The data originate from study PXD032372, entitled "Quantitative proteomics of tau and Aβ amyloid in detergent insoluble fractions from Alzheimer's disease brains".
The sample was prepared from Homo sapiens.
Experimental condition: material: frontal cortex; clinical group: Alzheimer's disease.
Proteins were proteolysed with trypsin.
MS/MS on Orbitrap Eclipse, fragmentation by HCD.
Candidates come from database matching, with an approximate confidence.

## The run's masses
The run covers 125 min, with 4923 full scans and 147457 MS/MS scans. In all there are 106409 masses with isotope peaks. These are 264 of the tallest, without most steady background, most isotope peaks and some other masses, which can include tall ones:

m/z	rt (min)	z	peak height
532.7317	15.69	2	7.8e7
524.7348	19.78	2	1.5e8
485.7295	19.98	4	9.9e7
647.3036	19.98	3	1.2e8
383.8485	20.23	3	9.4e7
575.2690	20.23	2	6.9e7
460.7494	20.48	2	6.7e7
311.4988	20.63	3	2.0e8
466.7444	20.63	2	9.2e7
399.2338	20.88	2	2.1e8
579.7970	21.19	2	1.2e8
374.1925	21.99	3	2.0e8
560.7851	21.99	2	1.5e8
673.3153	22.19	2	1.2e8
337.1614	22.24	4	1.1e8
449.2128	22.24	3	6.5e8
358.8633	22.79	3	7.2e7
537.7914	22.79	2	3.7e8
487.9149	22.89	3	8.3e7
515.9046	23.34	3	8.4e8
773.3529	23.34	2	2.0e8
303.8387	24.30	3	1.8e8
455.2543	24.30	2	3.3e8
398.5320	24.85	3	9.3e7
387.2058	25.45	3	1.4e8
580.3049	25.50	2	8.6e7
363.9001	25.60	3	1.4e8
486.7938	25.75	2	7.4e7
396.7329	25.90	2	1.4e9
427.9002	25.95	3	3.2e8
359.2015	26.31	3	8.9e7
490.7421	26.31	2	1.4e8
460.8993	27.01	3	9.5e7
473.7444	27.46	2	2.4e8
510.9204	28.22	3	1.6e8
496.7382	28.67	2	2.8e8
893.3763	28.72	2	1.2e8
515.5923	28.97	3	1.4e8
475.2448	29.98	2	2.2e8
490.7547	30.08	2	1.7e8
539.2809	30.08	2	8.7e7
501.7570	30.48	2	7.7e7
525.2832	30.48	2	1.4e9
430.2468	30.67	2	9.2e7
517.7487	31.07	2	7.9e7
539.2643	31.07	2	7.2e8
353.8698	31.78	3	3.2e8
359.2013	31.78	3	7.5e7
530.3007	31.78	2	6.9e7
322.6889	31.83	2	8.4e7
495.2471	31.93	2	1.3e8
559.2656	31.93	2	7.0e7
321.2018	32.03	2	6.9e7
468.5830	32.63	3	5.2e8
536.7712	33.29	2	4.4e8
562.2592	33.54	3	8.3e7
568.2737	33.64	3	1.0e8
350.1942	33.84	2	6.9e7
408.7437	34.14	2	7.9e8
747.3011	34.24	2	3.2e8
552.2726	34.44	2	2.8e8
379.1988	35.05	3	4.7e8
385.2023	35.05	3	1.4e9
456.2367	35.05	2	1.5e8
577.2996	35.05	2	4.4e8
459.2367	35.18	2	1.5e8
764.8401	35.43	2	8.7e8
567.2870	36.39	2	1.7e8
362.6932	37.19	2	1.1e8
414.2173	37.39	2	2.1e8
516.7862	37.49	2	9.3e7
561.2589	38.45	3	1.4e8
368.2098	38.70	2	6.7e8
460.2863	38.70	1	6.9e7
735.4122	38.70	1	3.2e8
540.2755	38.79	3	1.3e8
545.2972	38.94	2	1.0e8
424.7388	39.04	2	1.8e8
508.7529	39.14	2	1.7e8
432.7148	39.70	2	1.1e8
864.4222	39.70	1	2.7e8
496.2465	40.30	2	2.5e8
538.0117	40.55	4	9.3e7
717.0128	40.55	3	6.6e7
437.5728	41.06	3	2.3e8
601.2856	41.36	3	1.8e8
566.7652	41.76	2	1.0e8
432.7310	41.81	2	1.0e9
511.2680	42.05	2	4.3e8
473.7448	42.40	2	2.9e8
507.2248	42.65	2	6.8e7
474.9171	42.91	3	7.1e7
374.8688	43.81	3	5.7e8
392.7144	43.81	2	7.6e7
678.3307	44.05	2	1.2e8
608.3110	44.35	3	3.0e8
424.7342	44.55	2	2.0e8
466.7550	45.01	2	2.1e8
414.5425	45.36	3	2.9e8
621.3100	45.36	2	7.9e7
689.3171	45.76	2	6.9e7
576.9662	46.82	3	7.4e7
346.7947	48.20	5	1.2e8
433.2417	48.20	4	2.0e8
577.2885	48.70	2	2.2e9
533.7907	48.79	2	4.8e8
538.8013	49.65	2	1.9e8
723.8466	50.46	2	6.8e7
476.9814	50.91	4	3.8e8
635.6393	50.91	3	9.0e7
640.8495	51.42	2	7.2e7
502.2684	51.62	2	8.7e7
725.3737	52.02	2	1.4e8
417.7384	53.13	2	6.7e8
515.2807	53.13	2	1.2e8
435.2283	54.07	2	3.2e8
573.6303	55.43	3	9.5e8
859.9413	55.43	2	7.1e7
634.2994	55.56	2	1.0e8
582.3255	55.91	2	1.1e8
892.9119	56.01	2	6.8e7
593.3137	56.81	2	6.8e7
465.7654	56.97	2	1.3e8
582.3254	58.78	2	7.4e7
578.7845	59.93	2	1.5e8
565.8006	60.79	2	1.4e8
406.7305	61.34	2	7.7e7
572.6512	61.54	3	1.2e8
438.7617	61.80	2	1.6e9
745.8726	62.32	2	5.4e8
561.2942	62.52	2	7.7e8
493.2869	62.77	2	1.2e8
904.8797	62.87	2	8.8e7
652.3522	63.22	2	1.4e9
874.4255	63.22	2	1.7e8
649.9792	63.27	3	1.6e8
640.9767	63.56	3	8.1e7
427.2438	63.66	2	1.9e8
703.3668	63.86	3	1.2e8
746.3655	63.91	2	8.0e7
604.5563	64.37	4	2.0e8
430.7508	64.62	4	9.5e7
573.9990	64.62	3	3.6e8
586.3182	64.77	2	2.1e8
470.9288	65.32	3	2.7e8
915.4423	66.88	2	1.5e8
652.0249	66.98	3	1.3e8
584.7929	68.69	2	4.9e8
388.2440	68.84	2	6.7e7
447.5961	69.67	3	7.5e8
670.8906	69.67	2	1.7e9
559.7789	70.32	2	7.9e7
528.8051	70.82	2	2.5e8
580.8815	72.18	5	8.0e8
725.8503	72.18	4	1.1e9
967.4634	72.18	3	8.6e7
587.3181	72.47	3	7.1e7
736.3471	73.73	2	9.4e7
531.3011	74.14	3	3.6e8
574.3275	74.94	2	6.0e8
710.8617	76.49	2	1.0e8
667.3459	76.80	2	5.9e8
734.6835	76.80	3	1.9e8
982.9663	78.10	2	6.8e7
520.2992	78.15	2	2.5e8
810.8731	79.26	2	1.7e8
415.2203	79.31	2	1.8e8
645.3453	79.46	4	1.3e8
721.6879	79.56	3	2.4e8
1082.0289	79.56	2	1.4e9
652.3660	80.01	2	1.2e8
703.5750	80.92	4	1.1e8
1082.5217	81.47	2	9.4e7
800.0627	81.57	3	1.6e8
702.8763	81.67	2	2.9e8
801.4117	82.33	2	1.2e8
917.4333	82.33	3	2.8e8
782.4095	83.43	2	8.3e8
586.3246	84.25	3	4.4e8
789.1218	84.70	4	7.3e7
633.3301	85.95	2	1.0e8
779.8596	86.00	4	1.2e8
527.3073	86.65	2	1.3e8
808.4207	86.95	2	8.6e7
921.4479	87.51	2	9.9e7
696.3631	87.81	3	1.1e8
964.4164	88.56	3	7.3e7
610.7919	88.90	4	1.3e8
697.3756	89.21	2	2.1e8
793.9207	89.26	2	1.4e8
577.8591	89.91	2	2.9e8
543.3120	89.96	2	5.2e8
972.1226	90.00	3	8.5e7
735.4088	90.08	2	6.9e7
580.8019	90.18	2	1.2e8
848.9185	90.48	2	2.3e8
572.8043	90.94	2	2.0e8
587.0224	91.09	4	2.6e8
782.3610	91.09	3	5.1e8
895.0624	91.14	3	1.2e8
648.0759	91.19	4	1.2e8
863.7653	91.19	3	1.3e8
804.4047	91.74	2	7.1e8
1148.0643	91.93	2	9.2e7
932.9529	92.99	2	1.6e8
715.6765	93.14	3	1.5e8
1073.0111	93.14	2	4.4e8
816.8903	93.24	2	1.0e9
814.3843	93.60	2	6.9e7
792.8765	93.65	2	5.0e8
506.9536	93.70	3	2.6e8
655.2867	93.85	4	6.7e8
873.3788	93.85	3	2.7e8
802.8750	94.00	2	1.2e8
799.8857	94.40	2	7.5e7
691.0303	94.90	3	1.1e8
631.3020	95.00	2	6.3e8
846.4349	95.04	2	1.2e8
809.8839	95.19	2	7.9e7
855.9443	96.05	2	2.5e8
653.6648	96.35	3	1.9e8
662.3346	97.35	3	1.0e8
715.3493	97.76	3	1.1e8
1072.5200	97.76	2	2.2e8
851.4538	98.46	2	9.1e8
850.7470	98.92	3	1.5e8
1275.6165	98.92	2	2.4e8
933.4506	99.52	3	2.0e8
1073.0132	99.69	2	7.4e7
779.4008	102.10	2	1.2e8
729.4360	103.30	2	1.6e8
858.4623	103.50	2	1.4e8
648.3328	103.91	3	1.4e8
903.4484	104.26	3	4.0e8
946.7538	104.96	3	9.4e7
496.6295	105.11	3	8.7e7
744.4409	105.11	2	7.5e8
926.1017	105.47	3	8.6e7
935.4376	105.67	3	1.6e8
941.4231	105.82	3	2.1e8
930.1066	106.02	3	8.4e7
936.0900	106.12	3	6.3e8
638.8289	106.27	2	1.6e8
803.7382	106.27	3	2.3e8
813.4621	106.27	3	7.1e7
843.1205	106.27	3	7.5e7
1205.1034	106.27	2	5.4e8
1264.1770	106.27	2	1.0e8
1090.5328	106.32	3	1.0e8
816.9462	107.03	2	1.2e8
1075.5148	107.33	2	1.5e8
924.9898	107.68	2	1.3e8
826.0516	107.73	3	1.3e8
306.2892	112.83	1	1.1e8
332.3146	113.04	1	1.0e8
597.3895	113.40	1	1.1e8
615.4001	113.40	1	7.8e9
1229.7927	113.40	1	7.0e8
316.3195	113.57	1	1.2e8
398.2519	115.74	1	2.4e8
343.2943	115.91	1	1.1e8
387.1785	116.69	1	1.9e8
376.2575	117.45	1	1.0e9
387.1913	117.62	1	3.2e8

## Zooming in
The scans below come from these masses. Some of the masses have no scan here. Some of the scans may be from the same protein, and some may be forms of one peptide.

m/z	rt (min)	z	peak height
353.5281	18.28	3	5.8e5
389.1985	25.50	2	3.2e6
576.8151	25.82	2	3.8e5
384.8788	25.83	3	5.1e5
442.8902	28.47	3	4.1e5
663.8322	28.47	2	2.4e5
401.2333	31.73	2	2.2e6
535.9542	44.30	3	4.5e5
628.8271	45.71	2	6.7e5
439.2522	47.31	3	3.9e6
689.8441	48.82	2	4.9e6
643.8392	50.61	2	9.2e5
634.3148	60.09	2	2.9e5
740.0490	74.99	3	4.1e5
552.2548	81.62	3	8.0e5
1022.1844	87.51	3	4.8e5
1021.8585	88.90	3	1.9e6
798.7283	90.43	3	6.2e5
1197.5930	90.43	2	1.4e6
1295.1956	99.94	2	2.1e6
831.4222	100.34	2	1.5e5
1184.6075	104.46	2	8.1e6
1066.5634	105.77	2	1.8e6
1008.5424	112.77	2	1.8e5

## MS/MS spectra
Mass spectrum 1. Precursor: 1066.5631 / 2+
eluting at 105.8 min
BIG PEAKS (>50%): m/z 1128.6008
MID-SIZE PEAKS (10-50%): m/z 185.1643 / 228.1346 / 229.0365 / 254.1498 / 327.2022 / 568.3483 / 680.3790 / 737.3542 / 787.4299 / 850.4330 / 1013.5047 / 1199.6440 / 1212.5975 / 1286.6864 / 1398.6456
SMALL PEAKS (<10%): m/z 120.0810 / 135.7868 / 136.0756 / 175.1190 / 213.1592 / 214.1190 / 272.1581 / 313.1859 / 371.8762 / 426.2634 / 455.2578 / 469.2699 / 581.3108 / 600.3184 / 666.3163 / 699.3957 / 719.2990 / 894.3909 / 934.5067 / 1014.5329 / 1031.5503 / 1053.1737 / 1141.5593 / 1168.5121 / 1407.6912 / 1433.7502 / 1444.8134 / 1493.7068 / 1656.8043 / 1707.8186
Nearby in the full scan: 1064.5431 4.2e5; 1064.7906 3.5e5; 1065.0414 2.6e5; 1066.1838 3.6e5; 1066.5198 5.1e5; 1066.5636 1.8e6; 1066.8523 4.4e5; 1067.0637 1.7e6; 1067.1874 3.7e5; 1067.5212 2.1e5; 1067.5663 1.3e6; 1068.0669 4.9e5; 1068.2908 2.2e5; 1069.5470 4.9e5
Labelled peaks: 787.4299 [y8], 934.5067 [y9], 1031.5503 [y10], 1128.6008 [y11], 1199.6440 [y12], 600.3184 [y12(2+)], 1286.6864 [y13], 1433.7502 [y14], 228.1346 [b2], 327.2022 [b3], 426.2634 [b4], 568.3483 [b6], 699.3957 [b7], 1014.5329 [y10-NH3], 214.1190 [internal NV], 313.1859 [internal NVV], 581.3108 [internal PPFPAA], 120.0810 [Imm-F]
Putative peptide: INVVAAMFSAPPFPAAVSSQK (0.99)

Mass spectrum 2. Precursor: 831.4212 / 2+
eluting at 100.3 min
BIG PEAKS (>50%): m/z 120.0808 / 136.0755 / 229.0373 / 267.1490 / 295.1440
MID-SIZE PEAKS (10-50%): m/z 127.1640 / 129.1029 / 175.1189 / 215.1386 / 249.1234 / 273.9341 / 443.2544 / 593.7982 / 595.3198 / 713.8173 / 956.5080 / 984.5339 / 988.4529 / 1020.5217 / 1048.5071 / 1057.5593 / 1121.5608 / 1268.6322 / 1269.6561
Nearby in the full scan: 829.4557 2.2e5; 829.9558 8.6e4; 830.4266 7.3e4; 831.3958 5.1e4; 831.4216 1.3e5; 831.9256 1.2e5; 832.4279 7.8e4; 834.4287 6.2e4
Labelled peaks: 175.1189 [y1], 1020.5217 [y9], 1121.5608 [y10], 1268.6322 [y11], 295.1440 [b2], 1057.5593 [y10-CH4SO], 267.1490 [a2], 120.0808 [Imm-F]
Putative peptide: FFVFTGM[Oxidation]TLDQALR (0.90)

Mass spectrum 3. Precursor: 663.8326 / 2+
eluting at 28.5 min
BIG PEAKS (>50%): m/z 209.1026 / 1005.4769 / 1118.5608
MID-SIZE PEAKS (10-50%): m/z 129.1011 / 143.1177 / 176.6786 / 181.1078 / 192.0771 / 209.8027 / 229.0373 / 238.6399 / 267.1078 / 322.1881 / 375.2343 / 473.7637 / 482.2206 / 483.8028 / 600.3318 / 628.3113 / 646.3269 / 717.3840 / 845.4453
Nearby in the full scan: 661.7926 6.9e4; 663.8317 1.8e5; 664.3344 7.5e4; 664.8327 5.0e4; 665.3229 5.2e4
Labelled peaks: 375.2343 [y3], 717.3840 [y6], 845.4453 [y7], 1005.4769 [y8], 1118.5608 [y9], 628.3113 [y10(2+)], 209.1026 [b2], 322.1881 [b3], 482.2206 [b4], 181.1078 [a2]
Putative peptide: AHLC[Carbamidomethyl]QQVDVTR (0.99)

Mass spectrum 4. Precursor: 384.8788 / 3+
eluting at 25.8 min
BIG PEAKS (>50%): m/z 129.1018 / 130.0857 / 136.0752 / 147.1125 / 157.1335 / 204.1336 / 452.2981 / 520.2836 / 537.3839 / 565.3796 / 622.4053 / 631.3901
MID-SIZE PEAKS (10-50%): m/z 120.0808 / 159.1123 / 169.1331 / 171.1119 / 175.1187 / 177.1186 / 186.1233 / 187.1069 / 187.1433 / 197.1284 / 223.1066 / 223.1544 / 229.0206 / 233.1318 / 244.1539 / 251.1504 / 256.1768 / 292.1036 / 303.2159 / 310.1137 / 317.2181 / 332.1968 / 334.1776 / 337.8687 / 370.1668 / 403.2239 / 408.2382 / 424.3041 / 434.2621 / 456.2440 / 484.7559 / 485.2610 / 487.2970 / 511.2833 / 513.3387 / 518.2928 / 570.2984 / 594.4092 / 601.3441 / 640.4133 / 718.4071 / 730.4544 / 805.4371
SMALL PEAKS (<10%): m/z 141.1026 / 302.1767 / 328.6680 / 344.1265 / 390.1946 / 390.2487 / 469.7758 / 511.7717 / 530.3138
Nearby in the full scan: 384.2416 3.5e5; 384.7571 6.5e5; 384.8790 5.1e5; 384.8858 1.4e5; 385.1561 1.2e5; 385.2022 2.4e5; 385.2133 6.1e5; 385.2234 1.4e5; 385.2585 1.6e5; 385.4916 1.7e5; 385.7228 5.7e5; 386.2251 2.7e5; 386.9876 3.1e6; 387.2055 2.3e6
Labelled peaks: 147.1125 [y1], 390.1946 [y3], 518.2928 [y4], 718.4071 [y6], 805.4371 [y7], 403.2239 [y7(2+)], 484.7559 [y8(2+)], 129.1018 [y1-H2O], 130.0857 [y1-NH3], 157.1335 [a2], 136.0752 [Imm-Y], 485.2610 [y8(2+) iso1]
Putative peptide: ALYSSIKNEK (0.99)

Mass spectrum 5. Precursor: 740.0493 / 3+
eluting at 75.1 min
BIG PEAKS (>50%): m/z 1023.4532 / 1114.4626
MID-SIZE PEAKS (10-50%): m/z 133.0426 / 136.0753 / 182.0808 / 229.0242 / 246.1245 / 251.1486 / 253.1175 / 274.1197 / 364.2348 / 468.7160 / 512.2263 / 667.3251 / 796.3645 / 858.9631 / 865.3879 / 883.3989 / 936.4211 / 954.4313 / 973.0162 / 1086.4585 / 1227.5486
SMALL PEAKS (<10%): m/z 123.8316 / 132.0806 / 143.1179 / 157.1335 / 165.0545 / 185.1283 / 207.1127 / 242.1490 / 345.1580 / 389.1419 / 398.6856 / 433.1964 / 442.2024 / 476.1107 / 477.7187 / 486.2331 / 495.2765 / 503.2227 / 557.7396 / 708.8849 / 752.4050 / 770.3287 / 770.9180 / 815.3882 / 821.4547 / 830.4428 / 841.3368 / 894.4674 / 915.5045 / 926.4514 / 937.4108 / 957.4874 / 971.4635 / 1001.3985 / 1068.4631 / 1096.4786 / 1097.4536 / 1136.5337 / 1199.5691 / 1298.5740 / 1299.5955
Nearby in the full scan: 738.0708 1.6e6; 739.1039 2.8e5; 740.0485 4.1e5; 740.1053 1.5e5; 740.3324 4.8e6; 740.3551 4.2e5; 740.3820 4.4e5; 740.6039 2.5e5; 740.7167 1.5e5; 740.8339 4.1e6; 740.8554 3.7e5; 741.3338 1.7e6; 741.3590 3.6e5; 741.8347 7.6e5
Labelled peaks: 708.8849 [y14(2+)], 752.4050 [y15(2+)], 830.4428 [y17(2+)], 858.9631 [y18(2+)], 915.5045 [y19(2+)], 973.0162 [y20(2+)], 274.1197 [b2], 389.1419 [b3], 821.4547 [y17-H2O(2+)], 667.3251 [b13-NH3(2+)], 246.1245 [a2]
Putative peptide: SWDLGGVSPPRPTPALGPGSNR (0.90)

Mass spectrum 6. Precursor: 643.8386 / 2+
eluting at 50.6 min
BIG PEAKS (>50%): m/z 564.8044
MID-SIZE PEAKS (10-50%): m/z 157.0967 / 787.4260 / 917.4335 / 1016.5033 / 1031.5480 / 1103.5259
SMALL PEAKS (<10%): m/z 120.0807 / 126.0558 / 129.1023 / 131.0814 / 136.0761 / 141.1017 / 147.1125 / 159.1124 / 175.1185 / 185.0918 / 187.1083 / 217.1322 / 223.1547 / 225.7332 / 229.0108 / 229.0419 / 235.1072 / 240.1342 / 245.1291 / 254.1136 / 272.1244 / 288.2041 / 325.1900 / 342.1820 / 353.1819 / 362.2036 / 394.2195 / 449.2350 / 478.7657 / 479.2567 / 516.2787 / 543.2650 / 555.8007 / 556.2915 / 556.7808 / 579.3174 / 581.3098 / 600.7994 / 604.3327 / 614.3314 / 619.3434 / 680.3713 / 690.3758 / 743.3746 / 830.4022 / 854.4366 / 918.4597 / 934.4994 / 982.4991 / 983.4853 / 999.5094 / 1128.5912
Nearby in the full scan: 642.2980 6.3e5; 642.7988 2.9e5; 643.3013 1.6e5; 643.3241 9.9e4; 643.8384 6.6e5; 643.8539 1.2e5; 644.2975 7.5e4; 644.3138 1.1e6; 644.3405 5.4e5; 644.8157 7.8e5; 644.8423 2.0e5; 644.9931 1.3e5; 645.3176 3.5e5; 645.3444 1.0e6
Against scan 1, the neutral mass is about 845.45 Da lighter. Recurring here: scan 1's y8, y9, y10 and y11.
Labelled peaks: 147.1125 [y1], 362.2036 [y3], 449.2350 [y4], 619.3434 [y6], 690.3758 [y7], 787.4260 [y8], 394.2195 [y8(2+)], 934.4994 [y9], 1031.5480 [y10], 516.2787 [y10(2+)], 1128.5912 [y11], 564.8044 [y11(2+)], 353.1819 [b4], 129.1023 [y1-H2O], 555.8007 [y11-H2O(2+)], 556.2915 [y11-NH3(2+)], 131.0814 [a2], 159.1124 [internal VS-CO], 187.1083 [internal VS], 217.1322 [internal PF-CO], 240.1342 [internal PAA], 245.1291 [internal PF], 342.1820 [internal PPF], 581.3098 [internal PPFPAA], 120.0807 [Imm-F]
Putative peptide: SAPPFPAAVSSQK (0.99)

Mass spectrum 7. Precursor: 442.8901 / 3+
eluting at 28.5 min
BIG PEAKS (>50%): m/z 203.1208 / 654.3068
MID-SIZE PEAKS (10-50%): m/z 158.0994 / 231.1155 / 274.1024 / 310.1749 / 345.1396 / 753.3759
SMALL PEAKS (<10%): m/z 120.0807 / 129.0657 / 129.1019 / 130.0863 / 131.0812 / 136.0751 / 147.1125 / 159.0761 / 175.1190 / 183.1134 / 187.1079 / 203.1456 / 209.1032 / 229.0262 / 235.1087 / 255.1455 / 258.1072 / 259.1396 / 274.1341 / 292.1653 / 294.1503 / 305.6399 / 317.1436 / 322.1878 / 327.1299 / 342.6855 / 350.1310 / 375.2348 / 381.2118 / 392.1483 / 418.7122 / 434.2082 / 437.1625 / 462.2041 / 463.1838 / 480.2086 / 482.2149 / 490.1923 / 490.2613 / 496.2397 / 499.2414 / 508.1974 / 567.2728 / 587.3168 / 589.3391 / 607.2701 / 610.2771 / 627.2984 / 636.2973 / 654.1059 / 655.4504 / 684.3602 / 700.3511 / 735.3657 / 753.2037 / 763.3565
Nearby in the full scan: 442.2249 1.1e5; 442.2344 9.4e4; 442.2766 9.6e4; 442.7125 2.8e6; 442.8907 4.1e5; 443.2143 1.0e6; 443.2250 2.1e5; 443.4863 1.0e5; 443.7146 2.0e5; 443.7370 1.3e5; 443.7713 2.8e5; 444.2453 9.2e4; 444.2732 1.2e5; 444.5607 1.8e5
Same neutral mass as scan 3, at another charge and at about the same time. Shared peaks include scan 3's b2, b3, b4 and y3.
Labelled peaks: 175.1190 [y1], 375.2348 [y3], 490.2613 [y4], 209.1032 [b2], 322.1878 [b3], 482.2149 [b4], 610.2771 [b5], 305.6399 [b5(2+)], 259.1396 [y2-NH3]
Putative peptide: AHLC[Carbamidomethyl]QQVDVTR (0.90)

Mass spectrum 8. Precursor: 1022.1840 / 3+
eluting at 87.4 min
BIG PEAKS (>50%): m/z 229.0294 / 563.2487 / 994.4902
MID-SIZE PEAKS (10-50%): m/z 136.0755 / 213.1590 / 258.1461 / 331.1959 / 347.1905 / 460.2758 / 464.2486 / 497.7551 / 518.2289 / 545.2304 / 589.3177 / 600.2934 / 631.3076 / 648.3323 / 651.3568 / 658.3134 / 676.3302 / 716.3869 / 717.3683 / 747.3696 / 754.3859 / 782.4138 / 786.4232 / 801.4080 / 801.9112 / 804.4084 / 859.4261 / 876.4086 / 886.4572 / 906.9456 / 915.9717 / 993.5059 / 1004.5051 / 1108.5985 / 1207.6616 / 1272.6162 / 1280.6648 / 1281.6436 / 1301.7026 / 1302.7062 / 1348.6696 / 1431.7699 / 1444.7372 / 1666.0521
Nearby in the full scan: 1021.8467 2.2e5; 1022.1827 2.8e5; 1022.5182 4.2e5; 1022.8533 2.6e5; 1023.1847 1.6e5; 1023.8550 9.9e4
Labelled peaks: 782.4138 [y8], 994.4902 [y10], 497.7551 [y10(2+)], 1281.6436 [y13], 1272.6162 [y26(2+)], 786.4232 [b8], 1108.5985 [b11], 1207.6616 [b12], 754.3859 [b16(2+)], 717.3683 [b15-NH3(2+)], 801.9112 [b17-H2O(2+)], 136.0755 [Imm-Y]
Putative peptide: NLVHGPPAPPQVGADGLYSSLPN[Deamidated]GLGGPPER (0.90)

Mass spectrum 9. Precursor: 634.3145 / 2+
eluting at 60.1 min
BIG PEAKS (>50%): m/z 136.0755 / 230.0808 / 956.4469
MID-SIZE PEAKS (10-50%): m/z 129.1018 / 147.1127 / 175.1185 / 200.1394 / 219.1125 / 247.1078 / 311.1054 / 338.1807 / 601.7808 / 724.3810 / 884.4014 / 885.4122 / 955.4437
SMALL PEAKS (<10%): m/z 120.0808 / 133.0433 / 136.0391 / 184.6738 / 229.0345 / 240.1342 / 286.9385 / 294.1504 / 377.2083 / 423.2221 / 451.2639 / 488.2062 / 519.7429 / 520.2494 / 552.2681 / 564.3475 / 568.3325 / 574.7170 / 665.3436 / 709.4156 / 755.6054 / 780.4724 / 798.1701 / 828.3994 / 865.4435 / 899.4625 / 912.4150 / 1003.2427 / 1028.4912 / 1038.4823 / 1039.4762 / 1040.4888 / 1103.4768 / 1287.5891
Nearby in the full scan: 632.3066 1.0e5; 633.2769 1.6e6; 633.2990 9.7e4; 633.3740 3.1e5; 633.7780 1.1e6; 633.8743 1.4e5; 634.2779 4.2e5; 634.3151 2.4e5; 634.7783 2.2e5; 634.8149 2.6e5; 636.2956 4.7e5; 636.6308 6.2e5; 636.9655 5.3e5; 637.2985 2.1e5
Labelled peaks: 147.1127 [y1], 423.2221 [y3], 552.2681 [y4], 665.3436 [y5], 828.3994 [y6], 899.4625 [y7], 1028.4912 [y8], 240.1342 [b2], 129.1018 [y1-H2O], 120.0808 [Imm-F], 136.0755 [Imm-Y]
Putative peptide: [Gln->pyro-Glu]-QKEAYLEFEK (0.99)
Probably mixed in: YM[Oxidation]AC[Carbamidomethyl]C[Carbamidomethyl]LLYR [z=2] - 175.1185 [y1], 311.1054 [b2], 338.1807 [y2], 451.2639 [y3], 564.3475 [y4], 724.3810 [y5], 955.4437 [y7]

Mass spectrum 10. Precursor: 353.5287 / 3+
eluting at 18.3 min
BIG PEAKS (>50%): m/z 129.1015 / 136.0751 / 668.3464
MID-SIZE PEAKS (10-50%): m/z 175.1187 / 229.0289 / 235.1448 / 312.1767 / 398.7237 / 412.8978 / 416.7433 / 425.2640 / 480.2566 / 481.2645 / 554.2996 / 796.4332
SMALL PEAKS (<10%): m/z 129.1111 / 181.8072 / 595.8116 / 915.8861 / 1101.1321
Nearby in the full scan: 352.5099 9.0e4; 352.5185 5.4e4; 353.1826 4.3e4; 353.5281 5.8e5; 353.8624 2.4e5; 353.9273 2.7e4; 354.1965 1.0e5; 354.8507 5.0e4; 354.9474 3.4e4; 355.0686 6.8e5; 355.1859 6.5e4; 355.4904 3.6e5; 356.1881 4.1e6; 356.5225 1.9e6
Labelled peaks: 175.1187 [y1], 312.1767 [y2], 425.2640 [y3], 554.2996 [y4], 668.3464 [y5], 796.4332 [y6], 398.7237 [y6(2+)], 480.2566 [y7(2+)], 235.1448 [a2], 136.0751 [Imm-Y]
Putative peptide: VYKNELHR (0.99)

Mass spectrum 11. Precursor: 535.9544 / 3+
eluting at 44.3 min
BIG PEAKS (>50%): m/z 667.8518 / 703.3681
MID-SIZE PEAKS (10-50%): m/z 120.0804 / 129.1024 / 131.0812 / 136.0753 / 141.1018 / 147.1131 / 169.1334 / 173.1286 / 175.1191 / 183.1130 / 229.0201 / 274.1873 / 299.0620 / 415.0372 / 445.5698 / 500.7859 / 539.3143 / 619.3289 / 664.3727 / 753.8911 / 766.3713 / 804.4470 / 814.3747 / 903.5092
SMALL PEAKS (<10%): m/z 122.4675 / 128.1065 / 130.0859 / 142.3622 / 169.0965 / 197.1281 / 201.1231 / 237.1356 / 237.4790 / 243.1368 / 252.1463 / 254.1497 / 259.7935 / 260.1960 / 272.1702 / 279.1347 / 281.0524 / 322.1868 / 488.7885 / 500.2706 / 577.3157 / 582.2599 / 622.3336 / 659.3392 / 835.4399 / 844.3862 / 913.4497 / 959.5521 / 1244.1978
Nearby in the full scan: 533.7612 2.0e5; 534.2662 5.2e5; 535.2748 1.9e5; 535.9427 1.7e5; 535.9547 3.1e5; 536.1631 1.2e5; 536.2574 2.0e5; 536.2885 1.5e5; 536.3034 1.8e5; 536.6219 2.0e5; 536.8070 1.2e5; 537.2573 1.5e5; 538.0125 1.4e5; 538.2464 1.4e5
Labelled peaks: 175.1191 [y1], 272.1702 [y2], 488.7885 [y9(2+)], 539.3143 [y10(2+)], 619.3289 [y11(2+)], 445.5698 [y12(3+)], 703.3681 [y13(2+)], 753.8911 [y14(2+)], 201.1231 [b2], 667.8518 [b13(2+)], 959.5521 [y9-NH3], 183.1130 [b2-H2O], 254.1497 [b3-H2O], 659.3392 [b13-NH3(2+)], 173.1286 [a2], 141.1018 [internal AP-CO], 169.0965 [internal AP]
Putative peptide: VTAPC[Carbamidomethyl]TPLRGPPSPR (0.99)

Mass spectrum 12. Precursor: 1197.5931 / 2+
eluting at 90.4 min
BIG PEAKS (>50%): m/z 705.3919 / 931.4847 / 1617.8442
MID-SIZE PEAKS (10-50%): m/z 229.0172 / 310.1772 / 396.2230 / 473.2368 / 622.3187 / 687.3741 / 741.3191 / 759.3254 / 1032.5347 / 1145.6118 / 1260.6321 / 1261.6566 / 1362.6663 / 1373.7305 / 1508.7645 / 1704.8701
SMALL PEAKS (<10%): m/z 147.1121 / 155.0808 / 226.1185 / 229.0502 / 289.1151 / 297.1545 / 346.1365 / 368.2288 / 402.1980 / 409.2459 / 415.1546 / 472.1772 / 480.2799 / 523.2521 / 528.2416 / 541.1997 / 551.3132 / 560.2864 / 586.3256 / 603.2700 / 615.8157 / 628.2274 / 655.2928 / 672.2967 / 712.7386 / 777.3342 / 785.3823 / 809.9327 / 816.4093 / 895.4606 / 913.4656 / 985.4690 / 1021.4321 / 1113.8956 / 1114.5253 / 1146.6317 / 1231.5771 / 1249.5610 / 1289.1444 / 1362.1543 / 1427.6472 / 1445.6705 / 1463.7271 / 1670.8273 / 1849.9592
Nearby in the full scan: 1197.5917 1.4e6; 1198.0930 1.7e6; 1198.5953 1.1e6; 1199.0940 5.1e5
Labelled peaks: 147.1121 [y1], 310.1772 [y2], 409.2459 [y3], 480.2799 [y4], 551.3132 [y5], 705.3919 [y7], 931.4847 [y9], 1032.5347 [y10], 1145.6118 [y11], 1260.6321 [y12], 1373.7305 [y13], 687.3741 [y13(2+)], 1617.8442 [y15], 1704.8701 [y16], 402.1980 [b5], 603.2700 [b8], 777.3342 [b10], 1249.5610 [b14], 1362.6663 [b15], 816.4093 [y8-H2O], 913.4656 [y9-H2O], 622.3187 [y12-NH3(2+)], 297.1545 [b4-H2O], 528.2416 [b7-H2O], 672.2967 [b9-H2O], 759.3254 [b10-H2O], 1231.5771 [b14-H2O], 1445.6705 [b16-H2O], 155.0808 [internal PG], 226.1185 [internal PGA], 289.1151 [internal SGGS], 396.2230 [internal PGAAV], 473.2368 [internal PFLD], 523.2521 [internal PEPGAA], 586.3256 [internal PFLDL]
Putative peptide: ISGGSGSGSSPFLDLTPEPGAAVYK (0.99)

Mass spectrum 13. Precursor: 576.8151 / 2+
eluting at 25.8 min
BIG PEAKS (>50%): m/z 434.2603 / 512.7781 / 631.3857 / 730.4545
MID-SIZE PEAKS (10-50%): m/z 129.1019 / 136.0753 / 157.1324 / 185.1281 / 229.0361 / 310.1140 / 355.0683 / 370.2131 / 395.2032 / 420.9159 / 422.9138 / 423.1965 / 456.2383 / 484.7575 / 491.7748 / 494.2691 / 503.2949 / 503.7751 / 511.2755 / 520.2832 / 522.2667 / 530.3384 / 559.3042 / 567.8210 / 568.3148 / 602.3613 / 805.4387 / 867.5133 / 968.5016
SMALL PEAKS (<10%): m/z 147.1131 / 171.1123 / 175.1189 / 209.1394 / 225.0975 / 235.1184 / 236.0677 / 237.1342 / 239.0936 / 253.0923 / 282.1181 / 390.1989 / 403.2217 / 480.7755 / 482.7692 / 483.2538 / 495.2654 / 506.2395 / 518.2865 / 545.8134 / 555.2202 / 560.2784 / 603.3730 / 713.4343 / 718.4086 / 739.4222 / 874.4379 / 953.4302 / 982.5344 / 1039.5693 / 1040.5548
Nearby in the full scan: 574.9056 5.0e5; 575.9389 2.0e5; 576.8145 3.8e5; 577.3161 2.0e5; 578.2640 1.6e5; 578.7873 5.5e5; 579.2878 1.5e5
The same neutral mass as scan 4, in a different charge state and at about the same time. Shared peaks include scan 4's y1, y3, y4, y6, y7, y7(2+) and y8(2+).
Labelled peaks: 147.1131 [y1], 390.1989 [y3], 518.2865 [y4], 631.3857 [y5], 718.4086 [y6], 805.4387 [y7], 403.2217 [y7(2+)], 968.5016 [y8], 484.7575 [y8(2+)], 185.1281 [b2], 129.1019 [y1-H2O], 157.1324 [a2], 567.8210 [parent-H2O(2+)], 136.0753 [Imm-Y]
Putative peptide: ALYSSIKNEK (0.99)

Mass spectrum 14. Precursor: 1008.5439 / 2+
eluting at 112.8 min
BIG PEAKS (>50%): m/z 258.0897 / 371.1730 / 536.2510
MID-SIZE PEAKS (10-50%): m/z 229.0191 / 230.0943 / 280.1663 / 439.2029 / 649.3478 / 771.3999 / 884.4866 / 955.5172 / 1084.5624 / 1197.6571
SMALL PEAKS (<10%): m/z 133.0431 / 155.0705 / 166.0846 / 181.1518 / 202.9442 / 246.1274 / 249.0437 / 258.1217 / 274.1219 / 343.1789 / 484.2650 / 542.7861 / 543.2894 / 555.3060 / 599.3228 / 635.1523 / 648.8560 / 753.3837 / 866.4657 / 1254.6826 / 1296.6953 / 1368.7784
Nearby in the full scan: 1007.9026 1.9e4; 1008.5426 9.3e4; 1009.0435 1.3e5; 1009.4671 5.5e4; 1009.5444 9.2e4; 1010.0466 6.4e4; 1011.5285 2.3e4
Labelled peaks: 166.0846 [y1], 439.2029 [y3], 536.2510 [y4], 649.3478 [y5], 771.3999 [b9], 884.4866 [b10], 955.5172 [b11], 1084.5624 [b12], 1197.6571 [b13], 1296.6953 [b14], 753.3837 [b9-H2O], 866.4657 [b10-H2O], 230.0943 [internal PC[Carbamidomethyl]-CO], 246.1274 [internal C[Carbamidomethyl]L-CO], 258.0897 [internal PC[Carbamidomethyl]], 274.1219 [internal C[Carbamidomethyl]L], 371.1730 [internal LPC[Carbamidomethyl]], 133.0431 [Imm-C(cam)]
Putative peptide: LGSGSVQAALAELVALPC[Carbamidomethyl]LF (0.99)

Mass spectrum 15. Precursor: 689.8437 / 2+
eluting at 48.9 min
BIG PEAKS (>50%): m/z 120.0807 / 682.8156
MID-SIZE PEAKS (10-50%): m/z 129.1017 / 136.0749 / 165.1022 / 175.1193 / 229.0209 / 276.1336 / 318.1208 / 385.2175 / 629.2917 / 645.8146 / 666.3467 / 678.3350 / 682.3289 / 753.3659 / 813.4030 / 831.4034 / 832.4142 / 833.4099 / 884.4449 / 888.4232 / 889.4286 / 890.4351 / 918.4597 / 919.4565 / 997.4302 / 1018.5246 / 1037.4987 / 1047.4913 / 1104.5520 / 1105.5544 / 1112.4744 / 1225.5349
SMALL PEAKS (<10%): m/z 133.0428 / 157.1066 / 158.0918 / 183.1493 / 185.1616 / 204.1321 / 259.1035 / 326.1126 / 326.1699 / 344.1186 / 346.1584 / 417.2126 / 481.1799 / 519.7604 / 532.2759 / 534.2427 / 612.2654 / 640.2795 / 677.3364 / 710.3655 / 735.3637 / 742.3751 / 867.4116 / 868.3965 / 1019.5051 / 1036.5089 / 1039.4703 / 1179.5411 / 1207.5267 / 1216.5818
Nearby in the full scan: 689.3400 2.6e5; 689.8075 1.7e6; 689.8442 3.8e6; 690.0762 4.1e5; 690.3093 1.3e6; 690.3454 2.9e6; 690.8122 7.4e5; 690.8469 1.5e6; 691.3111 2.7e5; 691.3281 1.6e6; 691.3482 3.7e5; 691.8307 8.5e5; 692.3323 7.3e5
Labelled peaks: no assignments
Putative peptide: unknown

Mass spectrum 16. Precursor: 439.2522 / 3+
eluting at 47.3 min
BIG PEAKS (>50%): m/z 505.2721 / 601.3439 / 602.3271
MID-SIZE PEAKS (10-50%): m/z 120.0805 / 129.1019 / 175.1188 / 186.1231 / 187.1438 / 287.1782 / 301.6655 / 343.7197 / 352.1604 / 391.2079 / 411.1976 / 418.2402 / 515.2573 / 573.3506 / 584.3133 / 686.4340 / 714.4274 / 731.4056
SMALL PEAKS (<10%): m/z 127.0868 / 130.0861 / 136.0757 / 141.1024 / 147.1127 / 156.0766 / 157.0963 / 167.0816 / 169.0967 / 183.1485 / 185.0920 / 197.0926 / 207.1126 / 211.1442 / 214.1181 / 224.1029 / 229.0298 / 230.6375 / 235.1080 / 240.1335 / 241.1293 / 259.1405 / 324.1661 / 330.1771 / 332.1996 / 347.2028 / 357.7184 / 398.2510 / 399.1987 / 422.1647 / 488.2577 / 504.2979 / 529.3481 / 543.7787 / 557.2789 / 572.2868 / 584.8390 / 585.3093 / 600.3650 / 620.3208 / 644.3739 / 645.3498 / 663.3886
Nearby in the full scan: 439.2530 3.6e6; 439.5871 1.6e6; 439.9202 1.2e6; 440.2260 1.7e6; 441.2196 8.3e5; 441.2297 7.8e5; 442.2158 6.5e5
Labelled peaks: 175.1188 [y1], 347.2028 [y3], 418.2402 [y4], 505.2721 [y5], 602.3271 [y6], 301.6655 [y6(2+)], 584.8390 [y11(2+)], 235.1080 [b2], 391.2079 [b3], 488.2577 [b4], 601.3439 [b5], 714.4274 [b6], 357.7184 [b6(2+)], 259.1405 [y2-NH3], 330.1771 [y3-NH3], 584.3133 [b5-NH3], 207.1126 [a2], 573.3506 [a5], 686.4340 [a6], 157.0963 [internal PS-CO], 167.0816 [internal PS-H2O], 183.1485 [internal PL-CO], 185.0920 [internal PS], 211.1442 [internal PL], 120.0805 [Imm-F]
Putative peptide: FSRPLLPSAATR (0.99)

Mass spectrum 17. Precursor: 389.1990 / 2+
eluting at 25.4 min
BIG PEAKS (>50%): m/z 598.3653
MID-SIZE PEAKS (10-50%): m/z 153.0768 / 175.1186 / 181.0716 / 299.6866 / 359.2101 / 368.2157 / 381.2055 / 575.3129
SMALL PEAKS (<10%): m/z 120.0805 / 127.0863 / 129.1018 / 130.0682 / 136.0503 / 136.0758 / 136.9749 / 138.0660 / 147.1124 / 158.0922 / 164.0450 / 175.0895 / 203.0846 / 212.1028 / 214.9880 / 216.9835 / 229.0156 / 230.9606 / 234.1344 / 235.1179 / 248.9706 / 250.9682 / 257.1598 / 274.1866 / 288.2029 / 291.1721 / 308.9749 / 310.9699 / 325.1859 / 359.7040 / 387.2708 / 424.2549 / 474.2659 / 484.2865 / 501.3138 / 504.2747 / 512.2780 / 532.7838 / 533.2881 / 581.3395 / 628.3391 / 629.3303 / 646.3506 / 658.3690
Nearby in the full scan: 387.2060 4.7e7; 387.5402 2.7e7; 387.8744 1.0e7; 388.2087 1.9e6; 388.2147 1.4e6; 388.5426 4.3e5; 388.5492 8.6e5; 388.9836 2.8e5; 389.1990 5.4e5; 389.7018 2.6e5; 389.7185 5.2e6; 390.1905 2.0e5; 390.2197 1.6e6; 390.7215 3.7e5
Labelled peaks: 175.1186 [y1], 474.2659 [y4], 575.3129 [y5], 646.3506 [y6], 203.0846 [b2], 158.0922 [y1-NH3], 628.3391 [y6-H2O], 629.3303 [y6-NH3], 175.0895 [a2]
Putative peptide: MATGLER (0.70)

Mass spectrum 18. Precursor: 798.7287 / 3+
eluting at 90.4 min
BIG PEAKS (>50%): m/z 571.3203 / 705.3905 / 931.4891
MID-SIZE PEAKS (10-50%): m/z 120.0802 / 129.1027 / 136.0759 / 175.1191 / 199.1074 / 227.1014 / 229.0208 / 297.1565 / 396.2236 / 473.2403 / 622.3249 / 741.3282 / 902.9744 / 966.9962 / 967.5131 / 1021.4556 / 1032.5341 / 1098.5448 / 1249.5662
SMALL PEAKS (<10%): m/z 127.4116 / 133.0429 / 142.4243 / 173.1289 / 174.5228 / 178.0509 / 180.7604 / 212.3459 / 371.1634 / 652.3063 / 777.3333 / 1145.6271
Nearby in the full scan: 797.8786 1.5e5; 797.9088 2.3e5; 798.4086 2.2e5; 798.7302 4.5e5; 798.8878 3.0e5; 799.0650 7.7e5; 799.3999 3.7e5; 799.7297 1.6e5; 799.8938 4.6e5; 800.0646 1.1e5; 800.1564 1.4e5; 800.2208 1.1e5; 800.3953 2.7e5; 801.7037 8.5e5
The same neutral mass as scan 12, in a different charge state and at about the same time. Shared peaks include that scan's b10, b14, y7, y9, y10 and y11.
Labelled peaks: 705.3905 [y7], 931.4891 [y9], 1032.5341 [y10], 1145.6271 [y11], 777.3333 [b10], 1021.4556 [b12], 1249.5662 [b14], 129.1027 [y1-H2O], 297.1565 [b4-H2O], 173.1289 [a2], 199.1074 [internal TP], 227.1014 [internal PE], 396.2236 [internal PGAAV], 473.2403 [internal PFLD], 120.0802 [Imm-F], 136.0759 [Imm-Y]
Putative peptide: ISGGSGSGSSPFLDLTPEPGAAVYK (0.90)

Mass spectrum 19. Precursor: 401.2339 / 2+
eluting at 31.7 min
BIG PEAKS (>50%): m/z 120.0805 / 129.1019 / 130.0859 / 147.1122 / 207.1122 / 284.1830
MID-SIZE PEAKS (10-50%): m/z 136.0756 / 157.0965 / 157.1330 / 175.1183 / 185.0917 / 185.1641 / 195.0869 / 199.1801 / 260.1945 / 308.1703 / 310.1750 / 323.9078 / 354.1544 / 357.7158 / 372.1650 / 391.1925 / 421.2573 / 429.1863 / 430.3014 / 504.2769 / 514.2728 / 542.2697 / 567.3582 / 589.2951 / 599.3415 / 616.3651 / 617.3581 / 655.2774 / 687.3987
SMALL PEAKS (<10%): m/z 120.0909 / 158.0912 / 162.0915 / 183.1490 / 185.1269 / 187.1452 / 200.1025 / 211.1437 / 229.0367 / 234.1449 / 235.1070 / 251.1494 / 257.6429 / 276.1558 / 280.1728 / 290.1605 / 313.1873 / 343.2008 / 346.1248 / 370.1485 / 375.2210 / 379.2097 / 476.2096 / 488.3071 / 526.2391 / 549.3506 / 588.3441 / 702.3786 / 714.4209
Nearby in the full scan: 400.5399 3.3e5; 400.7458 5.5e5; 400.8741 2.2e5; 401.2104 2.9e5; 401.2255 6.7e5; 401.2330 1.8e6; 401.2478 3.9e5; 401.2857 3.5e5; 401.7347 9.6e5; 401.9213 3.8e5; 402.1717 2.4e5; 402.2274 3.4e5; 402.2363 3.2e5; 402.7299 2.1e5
Labelled peaks: 147.1122 [y1], 260.1945 [y2], 430.3014 [y4], 567.3582 [y5], 284.1830 [y5(2+)], 714.4209 [y6], 357.7158 [y6(2+)], 235.1070 [b2], 372.1650 [b3], 429.1863 [b4], 542.2697 [b5], 129.1019 [y1-H2O], 130.0859 [y1-NH3], 354.1544 [b3-H2O], 207.1122 [a2], 514.2728 [a5], 195.0869 [internal HG], 308.1703 [internal HGI], 421.2573 [internal HGIL], 120.0805 [Imm-F]
Putative peptide: SFHGILK (0.99)

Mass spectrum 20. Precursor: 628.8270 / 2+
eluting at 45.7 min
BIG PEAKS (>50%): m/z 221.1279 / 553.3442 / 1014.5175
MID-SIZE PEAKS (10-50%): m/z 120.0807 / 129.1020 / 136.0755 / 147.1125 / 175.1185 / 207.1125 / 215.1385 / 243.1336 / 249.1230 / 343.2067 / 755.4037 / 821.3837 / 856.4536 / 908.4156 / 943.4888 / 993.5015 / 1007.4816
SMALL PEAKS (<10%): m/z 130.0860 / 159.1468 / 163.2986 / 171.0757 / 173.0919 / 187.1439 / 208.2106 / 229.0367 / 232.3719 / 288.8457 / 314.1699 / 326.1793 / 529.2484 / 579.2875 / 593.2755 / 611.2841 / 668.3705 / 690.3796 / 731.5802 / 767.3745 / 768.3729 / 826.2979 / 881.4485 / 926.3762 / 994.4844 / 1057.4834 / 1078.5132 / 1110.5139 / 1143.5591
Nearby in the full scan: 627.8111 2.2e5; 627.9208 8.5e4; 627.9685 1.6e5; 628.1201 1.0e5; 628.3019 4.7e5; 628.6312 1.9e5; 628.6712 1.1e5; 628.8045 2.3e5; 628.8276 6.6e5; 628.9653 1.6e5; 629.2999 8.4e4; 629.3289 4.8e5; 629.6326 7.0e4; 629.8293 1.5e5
Labelled peaks: 175.1185 [y1], 343.2067 [y3], 553.3442 [y5], 668.3705 [y6], 755.4037 [y7], 856.4536 [y8], 943.4888 [y9], 1014.5175 [y10], 1143.5591 [y11], 243.1336 [b2], 314.1699 [b3], 326.1793 [y3-NH3], 215.1385 [a2]
Putative peptide: LEASTSDPLPAR (0.99)

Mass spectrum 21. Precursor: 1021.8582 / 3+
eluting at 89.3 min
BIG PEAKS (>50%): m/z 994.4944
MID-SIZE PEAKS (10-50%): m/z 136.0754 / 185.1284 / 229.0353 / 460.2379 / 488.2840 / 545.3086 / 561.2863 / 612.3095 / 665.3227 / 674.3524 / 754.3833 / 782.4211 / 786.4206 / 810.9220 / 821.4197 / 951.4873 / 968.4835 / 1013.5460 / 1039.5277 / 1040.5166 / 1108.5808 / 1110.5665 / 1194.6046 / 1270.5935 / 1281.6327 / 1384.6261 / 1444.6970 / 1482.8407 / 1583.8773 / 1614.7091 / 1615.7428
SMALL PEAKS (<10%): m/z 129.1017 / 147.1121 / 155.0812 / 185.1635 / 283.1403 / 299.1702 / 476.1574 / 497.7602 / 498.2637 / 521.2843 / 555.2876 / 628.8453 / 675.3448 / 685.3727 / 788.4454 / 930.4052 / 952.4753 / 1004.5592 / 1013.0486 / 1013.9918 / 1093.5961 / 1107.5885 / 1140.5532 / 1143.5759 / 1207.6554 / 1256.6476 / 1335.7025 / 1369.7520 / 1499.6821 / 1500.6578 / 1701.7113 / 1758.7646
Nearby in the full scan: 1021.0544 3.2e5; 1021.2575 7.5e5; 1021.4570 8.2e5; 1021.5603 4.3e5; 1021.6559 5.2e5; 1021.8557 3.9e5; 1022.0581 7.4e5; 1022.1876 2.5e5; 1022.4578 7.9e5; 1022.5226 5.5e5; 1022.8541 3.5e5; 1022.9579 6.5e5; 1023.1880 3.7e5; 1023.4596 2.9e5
Relative to scan 8, the neutral mass is about 0.98 Da lighter. The peaks in common include that scan's b8, b11, b12, b16(2+) and y8.
Labelled peaks: 498.2637 [y4], 555.2876 [y5], 612.3095 [y6], 782.4211 [y8], 521.2843 [b5], 786.4206 [b8], 1108.5808 [b11], 1207.6554 [b12], 1335.7025 [b14], 754.3833 [b16(2+)], 810.9220 [b17(2+)], 136.0754 [Imm-Y]
Putative peptide: NLVHGPPAPPQVGADGLYSSLPNGLGGPPER (0.90)
Probably mixed in: LATGSDDNC[Carbamidomethyl]AAFFEGPPFK [z=2] - 147.1121 [y1], 185.1284 [b2], 488.2840 [y4], 545.3086 [y5], 674.3524 [y6], 821.4197 [y7], 968.4835 [y8], 1039.5277 [y9], 1270.5935 [y11], 1384.6261 [y12], 1701.7113 [y15]

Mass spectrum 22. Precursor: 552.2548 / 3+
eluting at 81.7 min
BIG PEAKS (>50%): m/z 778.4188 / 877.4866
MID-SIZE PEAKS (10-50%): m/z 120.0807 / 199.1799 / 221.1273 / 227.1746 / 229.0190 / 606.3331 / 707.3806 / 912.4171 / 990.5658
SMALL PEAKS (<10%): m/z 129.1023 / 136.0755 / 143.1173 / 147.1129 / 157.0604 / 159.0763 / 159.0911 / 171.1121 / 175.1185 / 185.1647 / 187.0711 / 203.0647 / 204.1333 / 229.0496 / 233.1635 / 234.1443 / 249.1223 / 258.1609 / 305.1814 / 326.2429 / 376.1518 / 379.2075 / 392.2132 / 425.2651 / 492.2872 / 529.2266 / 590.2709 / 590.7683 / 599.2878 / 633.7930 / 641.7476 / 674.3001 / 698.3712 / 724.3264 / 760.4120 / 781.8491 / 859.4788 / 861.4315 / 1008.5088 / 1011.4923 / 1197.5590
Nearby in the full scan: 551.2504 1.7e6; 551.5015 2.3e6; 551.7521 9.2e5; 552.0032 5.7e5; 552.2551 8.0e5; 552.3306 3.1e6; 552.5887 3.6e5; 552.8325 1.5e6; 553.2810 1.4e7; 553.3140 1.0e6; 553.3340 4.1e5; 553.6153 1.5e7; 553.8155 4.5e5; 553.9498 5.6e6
Labelled peaks: 175.1185 [y1], 698.3712 [y5], 861.4315 [y6], 1008.5088 [y7], 203.0647 [b2], 120.0807 [Imm-F], 136.0755 [Imm-Y]
Putative peptide: SDSDLEFYC[Carbamidomethyl]HLLR (0.75)
Probably mixed in: ILVATNLFGR [z=2] - 227.1746 [b2], 326.2429 [b3], 379.2075 [y3], 492.2872 [y4], 606.3331 [y5], 707.3806 [y6], 778.4188 [y7], 877.4866 [y8], 990.5658 [y9]

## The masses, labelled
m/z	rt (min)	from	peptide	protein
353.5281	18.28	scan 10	VYKNELHR	MFN2
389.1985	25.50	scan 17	MATGLER (uncertain)	HNRNPM, if the peptide is right
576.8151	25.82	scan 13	ALYSSIKNEK	PSD
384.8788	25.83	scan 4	ALYSSIKNEK	PSD
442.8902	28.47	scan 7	AHLC[Carbamidomethyl]QQVDVTR	MFN2
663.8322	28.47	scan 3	AHLC[Carbamidomethyl]QQVDVTR	MFN2
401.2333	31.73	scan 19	SFHGILK	PSD
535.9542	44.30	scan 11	VTAPC[Carbamidomethyl]TPLRGPPSPR	PSD
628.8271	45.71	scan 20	LEASTSDPLPAR	PSD
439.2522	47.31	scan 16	FSRPLLPSAATR	PSD
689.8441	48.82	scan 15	unknown	-
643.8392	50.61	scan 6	SAPPFPAAVSSQK	PSD
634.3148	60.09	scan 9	[Gln->pyro-Glu]-QKEAYLEFEK	PSD
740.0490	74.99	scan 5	SWDLGGVSPPRPTPALGPGSNR	PSD
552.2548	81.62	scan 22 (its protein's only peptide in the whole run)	SDSDLEFYC[Carbamidomethyl]HLLR (uncertain)	NPAS2, if the peptide is right (rests on one peptide)
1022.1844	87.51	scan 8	NLVHGPPAPPQVGADGLYSSLPN[Deamidated]GLGGPPER	PSD
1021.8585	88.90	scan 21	NLVHGPPAPPQVGADGLYSSLPNGLGGPPER	PSD
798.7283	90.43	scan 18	ISGGSGSGSSPFLDLTPEPGAAVYK	PSD
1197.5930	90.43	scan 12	ISGGSGSGSSPFLDLTPEPGAAVYK	PSD
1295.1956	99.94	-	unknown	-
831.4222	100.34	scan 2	FFVFTGM[Oxidation]TLDQALR	PSD
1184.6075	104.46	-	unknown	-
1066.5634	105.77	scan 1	INVVAAMFSAPPFPAAVSSQK	PSD
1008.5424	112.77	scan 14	LGSGSVQAALAELVALPC[Carbamidomethyl]LF	NCAN

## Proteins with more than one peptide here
- Scans 1, 2, 4, 5, 6, 8, 9, 11, 12, 13, 16, 18, 19, 20 and 21: 12 peptides of PH and SEC7 domain-containing protein 1 (PSD, A5PKW4). These scans cover residues 63-77, 126-147, 151-162, 172-202, 597-610, 698-707, 735-759, 785-791, 864-884, 886-897 and 940-949 of its 1024 residues.
- Scans 3, 7 and 10: 2 peptides of Mitofusin-2 (MFN2, O95140). These scans cover residues 461-468 and 697-707 of its 757 residues.